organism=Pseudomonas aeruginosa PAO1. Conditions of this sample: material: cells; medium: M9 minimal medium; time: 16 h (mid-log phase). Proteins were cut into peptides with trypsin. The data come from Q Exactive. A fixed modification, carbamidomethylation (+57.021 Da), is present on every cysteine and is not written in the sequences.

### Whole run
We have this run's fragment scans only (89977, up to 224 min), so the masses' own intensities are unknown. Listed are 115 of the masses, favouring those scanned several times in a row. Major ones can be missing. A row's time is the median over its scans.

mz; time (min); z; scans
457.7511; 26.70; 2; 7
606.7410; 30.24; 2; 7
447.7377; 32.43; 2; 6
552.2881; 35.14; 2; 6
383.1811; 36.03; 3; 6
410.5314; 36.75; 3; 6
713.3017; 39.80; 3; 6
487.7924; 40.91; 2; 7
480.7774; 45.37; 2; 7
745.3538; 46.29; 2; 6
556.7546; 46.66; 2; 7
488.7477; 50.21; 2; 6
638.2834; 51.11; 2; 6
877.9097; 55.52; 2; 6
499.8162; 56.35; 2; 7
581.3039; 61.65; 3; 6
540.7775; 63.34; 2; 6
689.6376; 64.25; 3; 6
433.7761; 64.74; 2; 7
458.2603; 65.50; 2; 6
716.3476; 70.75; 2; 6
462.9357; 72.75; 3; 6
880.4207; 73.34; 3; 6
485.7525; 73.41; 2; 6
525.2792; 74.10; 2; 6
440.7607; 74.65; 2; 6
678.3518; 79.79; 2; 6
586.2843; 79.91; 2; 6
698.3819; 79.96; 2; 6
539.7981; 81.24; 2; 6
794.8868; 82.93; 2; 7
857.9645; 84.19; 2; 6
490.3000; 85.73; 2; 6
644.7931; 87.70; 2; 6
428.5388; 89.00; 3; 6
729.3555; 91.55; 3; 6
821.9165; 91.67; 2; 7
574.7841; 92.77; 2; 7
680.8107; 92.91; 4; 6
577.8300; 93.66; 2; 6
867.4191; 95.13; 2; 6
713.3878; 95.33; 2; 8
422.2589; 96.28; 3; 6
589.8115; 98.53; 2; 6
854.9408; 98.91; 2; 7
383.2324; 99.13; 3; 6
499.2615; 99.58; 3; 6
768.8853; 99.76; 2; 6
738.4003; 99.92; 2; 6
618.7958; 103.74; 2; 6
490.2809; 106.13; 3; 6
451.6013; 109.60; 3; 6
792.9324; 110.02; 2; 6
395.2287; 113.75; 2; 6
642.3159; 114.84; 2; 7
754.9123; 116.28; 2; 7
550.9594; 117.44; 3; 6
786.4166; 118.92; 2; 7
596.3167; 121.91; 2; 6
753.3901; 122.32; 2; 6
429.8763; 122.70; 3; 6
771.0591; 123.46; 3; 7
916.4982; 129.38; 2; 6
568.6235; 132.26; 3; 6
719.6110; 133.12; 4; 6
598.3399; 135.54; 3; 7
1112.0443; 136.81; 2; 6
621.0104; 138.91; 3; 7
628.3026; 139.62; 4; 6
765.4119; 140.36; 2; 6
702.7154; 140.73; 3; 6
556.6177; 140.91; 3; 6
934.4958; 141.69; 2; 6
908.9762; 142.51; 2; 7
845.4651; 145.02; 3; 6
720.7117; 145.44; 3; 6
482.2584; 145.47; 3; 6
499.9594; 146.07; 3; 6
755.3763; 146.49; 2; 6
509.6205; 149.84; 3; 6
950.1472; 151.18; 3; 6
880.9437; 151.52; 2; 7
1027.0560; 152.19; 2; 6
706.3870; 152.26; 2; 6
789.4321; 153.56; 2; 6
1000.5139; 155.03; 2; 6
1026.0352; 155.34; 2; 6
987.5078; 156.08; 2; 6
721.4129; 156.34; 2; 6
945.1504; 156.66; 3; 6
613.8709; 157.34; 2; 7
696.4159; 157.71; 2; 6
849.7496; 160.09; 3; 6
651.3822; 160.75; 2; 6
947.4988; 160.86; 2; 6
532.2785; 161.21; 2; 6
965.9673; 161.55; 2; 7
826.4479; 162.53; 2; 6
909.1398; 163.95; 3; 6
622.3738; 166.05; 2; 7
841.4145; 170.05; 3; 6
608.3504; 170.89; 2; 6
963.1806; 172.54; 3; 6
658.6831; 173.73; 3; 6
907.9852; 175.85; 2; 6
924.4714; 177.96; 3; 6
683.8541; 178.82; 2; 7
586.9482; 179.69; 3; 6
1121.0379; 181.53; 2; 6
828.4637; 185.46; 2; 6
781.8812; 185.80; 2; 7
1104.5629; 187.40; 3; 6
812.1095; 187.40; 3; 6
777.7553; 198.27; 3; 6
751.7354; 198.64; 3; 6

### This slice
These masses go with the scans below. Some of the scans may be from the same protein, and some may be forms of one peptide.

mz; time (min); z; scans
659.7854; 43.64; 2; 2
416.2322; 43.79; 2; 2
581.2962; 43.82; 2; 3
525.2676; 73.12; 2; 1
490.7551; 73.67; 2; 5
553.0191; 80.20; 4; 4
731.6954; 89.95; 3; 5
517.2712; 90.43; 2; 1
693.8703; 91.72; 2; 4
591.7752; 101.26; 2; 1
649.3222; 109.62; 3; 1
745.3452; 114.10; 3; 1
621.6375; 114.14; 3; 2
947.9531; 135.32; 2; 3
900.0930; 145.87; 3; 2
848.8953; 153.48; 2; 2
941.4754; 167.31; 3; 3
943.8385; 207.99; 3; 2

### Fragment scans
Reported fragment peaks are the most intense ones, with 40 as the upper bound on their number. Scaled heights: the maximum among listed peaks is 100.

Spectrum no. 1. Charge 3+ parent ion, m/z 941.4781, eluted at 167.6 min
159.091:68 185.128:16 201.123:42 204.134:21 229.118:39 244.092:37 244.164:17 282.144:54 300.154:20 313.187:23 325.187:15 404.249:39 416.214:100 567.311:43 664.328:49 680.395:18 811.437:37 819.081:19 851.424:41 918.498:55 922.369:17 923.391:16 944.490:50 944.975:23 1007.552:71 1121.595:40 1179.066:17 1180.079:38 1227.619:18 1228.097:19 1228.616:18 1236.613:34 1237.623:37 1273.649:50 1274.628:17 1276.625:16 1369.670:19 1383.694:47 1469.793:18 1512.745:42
Leading candidate: IASPPPGSDLPPGQMSSWVFNLKPGDK
Probability: 0.60
Protein: Na(+)-translocating NADH-quinone reductase subunit F (nqrF, Q9HZL1), if the peptide is right
Peak assignments:
416.214	y4
918.498	y8
944.490	y17 2+
1179.066	y22 2+
1227.619	y23 2+
185.128	b2
1273.649	y11-NH3
244.164	a3
282.144	internal-SPP
159.091	imm W

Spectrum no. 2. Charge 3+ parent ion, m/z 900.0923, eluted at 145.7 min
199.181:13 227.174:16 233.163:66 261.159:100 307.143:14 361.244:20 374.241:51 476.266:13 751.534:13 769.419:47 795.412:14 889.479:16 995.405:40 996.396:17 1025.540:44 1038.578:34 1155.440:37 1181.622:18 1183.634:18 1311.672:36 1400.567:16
Leading candidate: LLQTLAANNVFLSSACGGGGTCAQCK
Probability: 0.60
Protein: Na(+)-translocating NADH-quinone reductase subunit F (nqrF, Q9HZL1), if the peptide is right
Peak assignments:
307.143	y2
995.405	y10
1155.440	y11
227.174	b2
1038.578	b10
199.181	a2
Probably co-isolated: FLLLEGVHQNAVDTLK, charge 2, m/z 899.00; its peaks: b2 261.159, y3 361.244, b3 374.241, y9 1025.540, y11 1181.622

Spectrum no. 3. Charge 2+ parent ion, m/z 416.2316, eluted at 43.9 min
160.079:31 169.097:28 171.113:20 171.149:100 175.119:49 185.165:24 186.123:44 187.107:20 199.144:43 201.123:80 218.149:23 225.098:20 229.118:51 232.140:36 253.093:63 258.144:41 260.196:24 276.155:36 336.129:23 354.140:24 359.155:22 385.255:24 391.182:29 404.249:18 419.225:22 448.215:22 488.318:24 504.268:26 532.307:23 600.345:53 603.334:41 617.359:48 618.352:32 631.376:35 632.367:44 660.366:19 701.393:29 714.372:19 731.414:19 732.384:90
Leading candidate: VDETVIR
Probability: 0.65
Other contenders: VDELTVR, 0.20
Different peptides fit this precursor.
Protein: Na(+)-translocating NADH-quinone reductase subunit F (nqrF, Q9HZL1), if the peptide is right
Peak assignments, assuming the first:
175.119	y1
488.318	y4
617.359	y5
732.384	y6
600.345	y5-NH3
714.372	y6-H2O
187.107	a2

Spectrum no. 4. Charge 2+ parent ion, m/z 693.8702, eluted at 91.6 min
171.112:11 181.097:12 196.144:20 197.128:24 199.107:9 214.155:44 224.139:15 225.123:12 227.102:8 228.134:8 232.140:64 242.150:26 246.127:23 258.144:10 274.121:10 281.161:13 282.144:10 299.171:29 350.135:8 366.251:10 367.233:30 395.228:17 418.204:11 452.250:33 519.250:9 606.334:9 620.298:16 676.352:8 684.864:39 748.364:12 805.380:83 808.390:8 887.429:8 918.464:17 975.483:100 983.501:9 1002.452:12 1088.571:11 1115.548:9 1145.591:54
Leading candidate: QLGIGLGQTTADGR
Probability: 0.99
Protein: NADH-quinone oxidoreductase subunit E (nuoE, Q9I0J8)
Peak assignments:
232.140	y2
418.204	y4
519.250	y5
620.298	y6
748.364	y7
805.380	y8
918.464	y9
975.483	y10
1088.571	y11
1145.591	y12
242.150	b2
299.171	b3
224.139	b2-H2O
225.123	b2-NH3
281.161	b3-H2O
282.144	b3-NH3
395.228	b4-NH3
452.250	b5-NH3
214.155	a2
684.864	parent-H2O 2+
171.112	internal-LG
228.134	internal-GIG

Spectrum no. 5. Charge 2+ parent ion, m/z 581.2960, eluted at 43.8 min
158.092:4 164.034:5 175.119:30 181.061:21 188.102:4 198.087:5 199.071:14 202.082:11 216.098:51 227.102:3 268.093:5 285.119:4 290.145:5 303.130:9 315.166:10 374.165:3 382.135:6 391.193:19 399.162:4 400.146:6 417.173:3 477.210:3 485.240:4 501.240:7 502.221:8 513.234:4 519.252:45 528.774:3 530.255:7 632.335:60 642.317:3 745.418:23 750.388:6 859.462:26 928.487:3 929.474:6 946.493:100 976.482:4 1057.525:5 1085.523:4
Leading candidate: SQSNLIQTDR
Probability: 0.99
Protein: NADH-quinone oxidoreductase subunit E (nuoE, Q9I0J8)
Peak assignments:
175.119	y1
290.145	y2
391.193	y3
519.252	y4
632.335	y5
745.418	y6
859.462	y7
946.493	y8
216.098	b2
303.130	b3
417.173	b4
530.255	b5
158.092	y1-NH3
374.165	y3-NH3
501.240	y4-H2O
502.221	y4-NH3
928.487	y8-H2O
929.474	y8-NH3
1057.525	y9-NH3
528.774	y9-H2O 2+
198.087	b2-H2O
199.071	b2-NH3
285.119	b3-H2O
399.162	b4-H2O
400.146	b4-NH3
513.234	b5-NH3
188.102	a2
202.082	internal-SN
315.166	internal-SNL

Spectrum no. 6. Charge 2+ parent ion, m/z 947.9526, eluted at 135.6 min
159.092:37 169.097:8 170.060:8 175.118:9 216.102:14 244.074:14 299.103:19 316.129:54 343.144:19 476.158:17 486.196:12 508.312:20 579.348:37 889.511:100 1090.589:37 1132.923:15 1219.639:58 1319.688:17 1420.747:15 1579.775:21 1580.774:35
Leading candidate: WECTVESNPNVATFIK
Probability: 0.90
Protein: Na(+)-translocating NADH-quinone reductase subunit F (nqrF, Q9HZL1)
Peak assignments:
508.312	y4
579.348	y5
889.511	y8
1090.589	y10
1219.639	y11
1579.775	y14
316.129	b2
476.158	b3
159.092	imm W
1580.774	y14 13C

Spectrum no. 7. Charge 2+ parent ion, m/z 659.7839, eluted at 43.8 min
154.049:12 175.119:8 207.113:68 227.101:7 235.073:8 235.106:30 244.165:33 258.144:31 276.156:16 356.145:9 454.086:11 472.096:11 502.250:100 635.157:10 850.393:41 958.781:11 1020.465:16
Leading candidate: AYSM[Oxidation]ANYPEEK
Probability: 0.90
Protein: Na(+)-translocating NADH-quinone reductase subunit F (nqrF, Q9HZL1)
Peak assignments:
276.156	y2
502.250	y4
850.393	y7
235.106	b2
258.144	y2-H2O
1020.465	y9-CH4SO
207.113	a2
227.101	internal-PE
235.073	internal-SM[Oxidation]
356.145	internal-PEE

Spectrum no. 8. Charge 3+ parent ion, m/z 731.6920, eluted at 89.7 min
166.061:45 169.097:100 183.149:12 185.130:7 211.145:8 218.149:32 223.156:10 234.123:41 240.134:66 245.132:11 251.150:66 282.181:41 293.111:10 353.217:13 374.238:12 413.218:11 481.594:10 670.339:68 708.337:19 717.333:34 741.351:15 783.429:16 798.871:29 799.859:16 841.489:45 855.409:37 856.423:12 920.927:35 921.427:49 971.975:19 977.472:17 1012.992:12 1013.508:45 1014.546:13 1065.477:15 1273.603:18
Leading candidate: APALMIDDDTHGDVRPDGVAK
Probability: 0.90
Protein: NADH-quinone oxidoreductase subunit E (nuoE, Q9I0J8)
Peak assignments:
218.149	y2
374.238	y4
841.489	y8
741.351	y14 2+
798.871	y15 2+
855.409	y16 2+
920.927	y17 2+
977.472	y18 2+
1012.992	y19 2+
169.097	b2
240.134	b3
353.217	b4
185.130	internal-AL
245.132	internal-LM
282.181	internal-PAL
413.218	internal-PALM
921.427	y17 2+ 13C

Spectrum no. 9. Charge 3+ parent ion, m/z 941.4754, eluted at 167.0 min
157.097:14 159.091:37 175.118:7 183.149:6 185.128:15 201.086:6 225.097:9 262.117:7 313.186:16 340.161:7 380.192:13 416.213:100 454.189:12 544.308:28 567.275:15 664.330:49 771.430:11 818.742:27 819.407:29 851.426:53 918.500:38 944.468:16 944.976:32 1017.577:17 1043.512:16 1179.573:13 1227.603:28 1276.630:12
Leading candidate: IASPPPGSDLPPGQMSSWVFNLKPGDK
Probability: 0.90
Protein: Na(+)-translocating NADH-quinone reductase subunit F (nqrF, Q9HZL1)
Peak assignments:
416.213	y4
544.308	y5
771.430	y7
918.500	y8
1017.577	y9
944.468	y17 2+
1227.603	y23 2+
185.128	b2
262.117	internal-FN
380.192	internal-PPGQ
454.189	internal-PPGSD
567.275	internal-PPGSDL
159.091	imm W
944.976	y17 2+ 13C

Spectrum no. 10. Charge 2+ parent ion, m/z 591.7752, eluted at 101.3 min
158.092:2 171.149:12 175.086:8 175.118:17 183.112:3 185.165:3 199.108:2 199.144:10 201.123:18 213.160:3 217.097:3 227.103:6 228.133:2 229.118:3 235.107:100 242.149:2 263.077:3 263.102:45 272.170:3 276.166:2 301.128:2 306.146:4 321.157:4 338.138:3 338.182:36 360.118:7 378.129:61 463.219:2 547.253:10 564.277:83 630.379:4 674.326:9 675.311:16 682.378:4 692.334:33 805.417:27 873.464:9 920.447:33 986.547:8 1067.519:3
Leading candidate: DFDIQPEYR
Probability: 0.99
Protein: Na(+)-translocating NADH-quinone reductase subunit F (nqrF, Q9HZL1)
Peak assignments:
175.118	y1
338.182	y2
564.277	y4
692.334	y5
805.417	y6
920.447	y7
1067.519	y8
263.102	b2
378.129	b3
158.092	y1-NH3
321.157	y2-NH3
547.253	y4-NH3
674.326	y5-H2O
675.311	y5-NH3
360.118	b3-H2O
235.107	a2
199.108	internal-PE-CO
201.123	internal-DI-CO
227.103	internal-PE
229.118	internal-DI
242.149	internal-IQ

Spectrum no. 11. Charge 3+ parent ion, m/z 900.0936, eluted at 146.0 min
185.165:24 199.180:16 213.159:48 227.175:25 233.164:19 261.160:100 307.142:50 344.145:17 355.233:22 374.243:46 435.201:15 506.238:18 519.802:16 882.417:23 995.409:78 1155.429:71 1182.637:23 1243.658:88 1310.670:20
Leading candidate: LLQTLAANNVFLSSACGGGGTCAQCK
Probability: 0.90
Protein: Na(+)-translocating NADH-quinone reductase subunit F (nqrF, Q9HZL1)
Peak assignments:
307.142	y2
435.201	y3
506.238	y4
995.409	y10
1155.429	y11
227.175	b2
355.233	b3
199.180	a2
233.164	internal-FL-CO
261.160	internal-FL

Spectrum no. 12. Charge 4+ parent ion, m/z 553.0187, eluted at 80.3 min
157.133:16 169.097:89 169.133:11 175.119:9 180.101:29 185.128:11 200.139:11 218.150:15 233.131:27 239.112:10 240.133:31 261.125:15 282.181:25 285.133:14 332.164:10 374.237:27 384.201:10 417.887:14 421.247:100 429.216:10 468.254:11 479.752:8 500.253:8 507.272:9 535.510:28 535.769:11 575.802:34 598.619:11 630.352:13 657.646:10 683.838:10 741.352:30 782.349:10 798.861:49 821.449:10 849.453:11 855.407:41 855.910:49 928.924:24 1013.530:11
Relative to scan 8, this peptide measures about 15.99 Da heavier. The peaks in common include that scan's b2, b3, y2, y4, y14 2+, y15 2+ and y16 2+. Shifted by that mass, divided by the ion's charge: scan 8's y17 2+ to 928.924.
Leading candidate: APALM[Oxidation]IDDDTHGDVRPDGVAK
Probability: 0.99
Protein: NADH-quinone oxidoreductase subunit E (nuoE, Q9I0J8)
Peak assignments:
218.150	y2
374.237	y4
421.247	y8 2+
1013.530	y10
507.272	y10 2+
575.802	y11 2+
384.201	y11 3+
417.887	y12 3+
683.838	y13 2+
741.352	y14 2+
798.861	y15 2+
855.407	y16 2+
928.924	y17 2+
169.097	b2
240.133	b3
500.253	b5
200.139	y2-H2O
157.133	internal-AL-CO
185.128	internal-AL
233.131	internal-LM[Oxidation]-CO
239.112	internal-TH
261.125	internal-LM[Oxidation]
282.181	internal-PAL
332.164	internal-ALM[Oxidation]
429.216	internal-PALM[Oxidation]
468.254	internal-DVRP
855.910	y16 2+ 13C

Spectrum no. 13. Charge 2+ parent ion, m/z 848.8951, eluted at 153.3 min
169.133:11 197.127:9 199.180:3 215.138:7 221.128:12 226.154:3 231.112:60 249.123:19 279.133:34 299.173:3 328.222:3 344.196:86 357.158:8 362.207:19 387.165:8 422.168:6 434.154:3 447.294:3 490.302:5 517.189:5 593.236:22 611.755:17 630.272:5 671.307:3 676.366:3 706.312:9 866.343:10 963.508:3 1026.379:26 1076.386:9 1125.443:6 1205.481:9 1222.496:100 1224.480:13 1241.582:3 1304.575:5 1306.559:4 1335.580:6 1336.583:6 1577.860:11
Leading candidate: FTLLPVCCLGNCDK
Probability: 0.99
Protein: NADH-quinone oxidoreductase subunit E (nuoE, Q9I0J8)
Peak assignments:
422.168	y3
593.236	y5
706.312	y6
866.343	y7
1026.379	y8
1125.443	y9
1222.496	y10
611.755	y10 2+
1335.580	y11
249.123	b2
362.207	b3
1205.481	y10-NH3
231.112	b2-H2O
344.196	b3-H2O
221.128	a2
169.133	internal-PV-CO
197.127	internal-PV
215.138	internal-TL
328.222	internal-TLL
357.158	internal-PVC
434.154	internal-CCL
517.189	internal-PVCC
630.272	internal-PVCCL
1336.583	y11 13C

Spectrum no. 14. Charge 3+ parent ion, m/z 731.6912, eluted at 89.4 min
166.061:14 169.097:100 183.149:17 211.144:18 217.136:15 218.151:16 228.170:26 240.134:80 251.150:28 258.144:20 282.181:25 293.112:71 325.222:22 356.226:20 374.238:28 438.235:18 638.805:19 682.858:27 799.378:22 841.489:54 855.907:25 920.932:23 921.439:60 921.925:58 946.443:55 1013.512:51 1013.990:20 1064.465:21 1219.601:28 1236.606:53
Same precursor as scan 8 and at about the same time. Shared peaks include scan 8's b2, b3, y2, y4, y8 and y17 2+.
Leading candidate: APALMIDDDTHGDVRPDGVAK
Probability: 0.90
Protein: NADH-quinone oxidoreductase subunit E (nuoE, Q9I0J8)
Peak assignments:
218.151	y2
374.238	y4
841.489	y8
920.932	y17 2+
169.097	b2
240.134	b3
282.181	internal-PAL

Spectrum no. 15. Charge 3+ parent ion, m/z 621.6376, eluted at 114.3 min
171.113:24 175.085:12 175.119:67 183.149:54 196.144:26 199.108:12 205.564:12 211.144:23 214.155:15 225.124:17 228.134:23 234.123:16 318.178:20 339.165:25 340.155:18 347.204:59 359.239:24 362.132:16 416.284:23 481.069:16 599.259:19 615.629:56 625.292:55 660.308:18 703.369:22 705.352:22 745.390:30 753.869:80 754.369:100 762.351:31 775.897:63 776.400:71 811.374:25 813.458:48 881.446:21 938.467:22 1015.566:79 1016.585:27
Leading candidate: not identified

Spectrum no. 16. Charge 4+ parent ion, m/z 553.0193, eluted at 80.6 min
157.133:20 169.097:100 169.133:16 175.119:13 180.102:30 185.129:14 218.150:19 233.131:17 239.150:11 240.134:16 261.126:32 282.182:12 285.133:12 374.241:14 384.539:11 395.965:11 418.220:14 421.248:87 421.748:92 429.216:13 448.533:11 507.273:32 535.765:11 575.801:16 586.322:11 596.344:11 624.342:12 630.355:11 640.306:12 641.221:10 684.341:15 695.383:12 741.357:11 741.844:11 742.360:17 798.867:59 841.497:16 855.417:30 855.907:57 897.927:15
The same precursor as scan 12 and at about the same time. Recurring here: that scan's y2, y4, y8 2+, y10 2+, y11 2+, y14 2+, y15 2+ and y16 2+.
Leading candidate: APALM[Oxidation]IDDDTHGDVRPDGVAK
Probability: 0.99
Protein: NADH-quinone oxidoreductase subunit E (nuoE, Q9I0J8)
Peak assignments:
218.150	y2
374.241	y4
586.322	y6
841.497	y8
421.248	y8 2+
507.273	y10 2+
575.801	y11 2+
741.357	y14 2+
798.867	y15 2+
855.417	y16 2+
169.097	b2
240.134	b3
157.133	internal-AL-CO
185.129	internal-AL
233.131	internal-LM[Oxidation]-CO
261.126	internal-LM[Oxidation]
282.182	internal-PAL
429.216	internal-PALM[Oxidation]
421.748	y8 2+ 13C

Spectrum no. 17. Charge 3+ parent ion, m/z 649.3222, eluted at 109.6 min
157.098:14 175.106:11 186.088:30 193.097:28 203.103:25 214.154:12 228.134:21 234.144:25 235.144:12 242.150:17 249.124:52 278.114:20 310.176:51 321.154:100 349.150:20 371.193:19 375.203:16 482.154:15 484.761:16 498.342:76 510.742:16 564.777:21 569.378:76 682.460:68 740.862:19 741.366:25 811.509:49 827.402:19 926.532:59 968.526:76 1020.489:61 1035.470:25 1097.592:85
Leading candidate: AGGYVQLECPPHVVEYK
Probability: 0.90
Protein: Na(+)-translocating NADH-quinone reductase subunit F (nqrF, Q9HZL1)
Peak assignments:
310.176	y2
968.526	y8
484.761	y8 2+
564.777	y9 2+
186.088	b3
349.150	b4
740.862	y12-H2O 2+
741.366	y12-NH3 2+
321.154	a4
278.114	internal-GGY
371.193	internal-QLE

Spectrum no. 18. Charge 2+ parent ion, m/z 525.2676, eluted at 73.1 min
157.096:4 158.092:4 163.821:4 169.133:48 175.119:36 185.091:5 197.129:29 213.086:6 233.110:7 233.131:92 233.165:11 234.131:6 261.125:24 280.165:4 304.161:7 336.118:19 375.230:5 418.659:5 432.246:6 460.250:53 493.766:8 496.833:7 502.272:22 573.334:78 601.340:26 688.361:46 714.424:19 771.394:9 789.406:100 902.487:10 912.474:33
Leading candidate: M[Oxidation]LTDLGVER
Probability: 0.99
Protein: Na(+)-translocating NADH-quinone reductase subunit F (nqrF, Q9HZL1)
Peak assignments:
175.119	y1
304.161	y2
460.250	y4
573.334	y5
688.361	y6
789.406	y7
902.487	y8
261.125	b2
158.092	y1-NH3
771.394	y7-H2O
197.129	b2-CH4SO
233.131	a2
157.096	internal-GV

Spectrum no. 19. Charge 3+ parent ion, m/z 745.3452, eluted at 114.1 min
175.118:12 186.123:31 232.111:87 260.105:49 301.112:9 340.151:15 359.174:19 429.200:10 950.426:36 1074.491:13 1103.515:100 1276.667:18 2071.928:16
Leading candidate: CVVVEGGGEMLPTEESHFTR
Probability: 0.60
Protein: Na(+)-translocating NADH-quinone reductase subunit F (nqrF, Q9HZL1), if the peptide is right
Peak assignments:
175.118	y1
1103.515	y9
260.105	b2
359.174	b3
232.111	a2
301.112	internal-EGGG

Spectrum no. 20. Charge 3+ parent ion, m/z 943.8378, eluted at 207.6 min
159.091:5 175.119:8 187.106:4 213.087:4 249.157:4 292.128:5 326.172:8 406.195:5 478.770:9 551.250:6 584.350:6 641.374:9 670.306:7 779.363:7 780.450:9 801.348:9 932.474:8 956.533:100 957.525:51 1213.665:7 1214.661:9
Leading candidate: no peptide assigned

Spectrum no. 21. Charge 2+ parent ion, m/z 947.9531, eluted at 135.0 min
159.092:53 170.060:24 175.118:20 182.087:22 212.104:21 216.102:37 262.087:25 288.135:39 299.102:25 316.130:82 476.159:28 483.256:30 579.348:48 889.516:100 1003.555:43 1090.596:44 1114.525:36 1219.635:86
The same precursor as scan 6. Shared peaks include that scan's b2, b3, y5, y8, y10 and y11.
Leading candidate: WECTVESNPNVATFIK
Probability: 0.90
Protein: Na(+)-translocating NADH-quinone reductase subunit F (nqrF, Q9HZL1)
Peak assignments:
579.348	y5
889.516	y8
1003.555	y9
1090.596	y10
1219.635	y11
316.130	b2
476.159	b3
288.135	a2
212.104	internal-NP
262.087	internal-CT
483.256	internal-PNVAT
159.092	imm W

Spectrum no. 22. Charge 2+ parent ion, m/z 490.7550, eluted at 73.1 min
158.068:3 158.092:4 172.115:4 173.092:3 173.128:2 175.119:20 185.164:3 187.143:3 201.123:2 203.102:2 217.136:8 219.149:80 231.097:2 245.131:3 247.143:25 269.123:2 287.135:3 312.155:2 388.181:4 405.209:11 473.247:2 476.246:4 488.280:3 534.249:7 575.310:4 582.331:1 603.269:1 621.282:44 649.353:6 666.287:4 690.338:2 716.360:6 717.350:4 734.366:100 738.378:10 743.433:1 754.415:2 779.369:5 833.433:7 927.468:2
Leading candidate: FVLSETER
Probability: 0.99
Protein: NADH-quinone oxidoreductase subunit E (nuoE, Q9I0J8)
Peak assignments:
175.119	y1
405.209	y3
534.249	y4
621.282	y5
734.366	y6
833.433	y7
247.143	b2
158.092	y1-NH3
287.135	y2-NH3
388.181	y3-NH3
603.269	y5-H2O
716.360	y6-H2O
219.149	a2
173.128	internal-LS-CO
201.123	internal-LS
203.102	internal-ET-CO
231.097	internal-ET

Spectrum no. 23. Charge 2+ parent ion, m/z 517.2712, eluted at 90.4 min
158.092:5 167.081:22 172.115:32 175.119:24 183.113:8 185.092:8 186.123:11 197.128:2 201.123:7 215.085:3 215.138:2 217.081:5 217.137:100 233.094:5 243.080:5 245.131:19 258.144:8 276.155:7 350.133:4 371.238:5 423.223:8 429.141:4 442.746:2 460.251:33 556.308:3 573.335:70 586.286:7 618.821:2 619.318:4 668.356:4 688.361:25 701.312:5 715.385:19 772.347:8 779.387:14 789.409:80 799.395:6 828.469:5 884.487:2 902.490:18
Against scan 18, this peptide measures about 15.99 Da lighter. Recurring here: that scan's y1, y4, y5, y6, y7 and y8. Shifted by that mass: that scan's b2 to 245.131.
Leading candidate: MLTDLGVER
Probability: 0.99
Protein: Na(+)-translocating NADH-quinone reductase subunit F (nqrF, Q9HZL1)
Peak assignments:
175.119	y1
460.251	y4
573.335	y5
688.361	y6
789.409	y7
902.490	y8
245.131	b2
158.092	y1-NH3
556.308	y5-NH3
884.487	y8-H2O
442.746	y8-H2O 2+
217.137	a2
197.128	internal-LT-H2O
215.138	internal-LT
217.081	internal-TD

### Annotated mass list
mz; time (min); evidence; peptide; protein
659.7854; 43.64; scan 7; AYSM[Oxidation]ANYPEEK; nqrF
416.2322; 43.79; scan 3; VDETVIR (uncertain); nqrF, if the peptide is right
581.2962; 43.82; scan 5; SQSNLIQTDR; nuoE
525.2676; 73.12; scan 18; M[Oxidation]LTDLGVER; nqrF
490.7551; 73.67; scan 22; FVLSETER; nuoE
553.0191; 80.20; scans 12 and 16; APALM[Oxidation]IDDDTHGDVRPDGVAK; nuoE
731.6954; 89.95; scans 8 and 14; APALMIDDDTHGDVRPDGVAK; nuoE
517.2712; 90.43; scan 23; MLTDLGVER; nqrF
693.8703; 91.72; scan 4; QLGIGLGQTTADGR; nuoE
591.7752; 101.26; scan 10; DFDIQPEYR; nqrF
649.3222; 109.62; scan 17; AGGYVQLECPPHVVEYK; nqrF
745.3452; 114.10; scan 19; CVVVEGGGEMLPTEESHFTR (uncertain); nqrF, if the peptide is right
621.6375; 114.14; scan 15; unassigned; -
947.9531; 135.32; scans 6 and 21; WECTVESNPNVATFIK; nqrF
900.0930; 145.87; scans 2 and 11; LLQTLAANNVFLSSACGGGGTCAQCK; nqrF
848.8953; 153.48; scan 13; FTLLPVCCLGNCDK; nuoE
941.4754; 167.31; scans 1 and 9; IASPPPGSDLPPGQMSSWVFNLKPGDK; nqrF
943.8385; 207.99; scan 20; unassigned; -

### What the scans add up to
- Scans 4, 5, 8, 12, 13, 14, 16 and 22: 5 peptides of NADH-quinone oxidoreductase subunit E (nuoE, Q9I0J8). These scans cover residues 2-19 and 112-160 of its 166 residues.
- Scans 6, 7, 9, 10, 11, 17, 18, 21 and 23: 7 peptides of Na(+)-translocating NADH-quinone reductase subunit F (nqrF, Q9HZL1). These scans cover residues 55-80, 133-148, 164-189, 211-221, 230-256 and 389-397 of its 407 residues. Scans 1, 2, 3 and 19 may belong here too.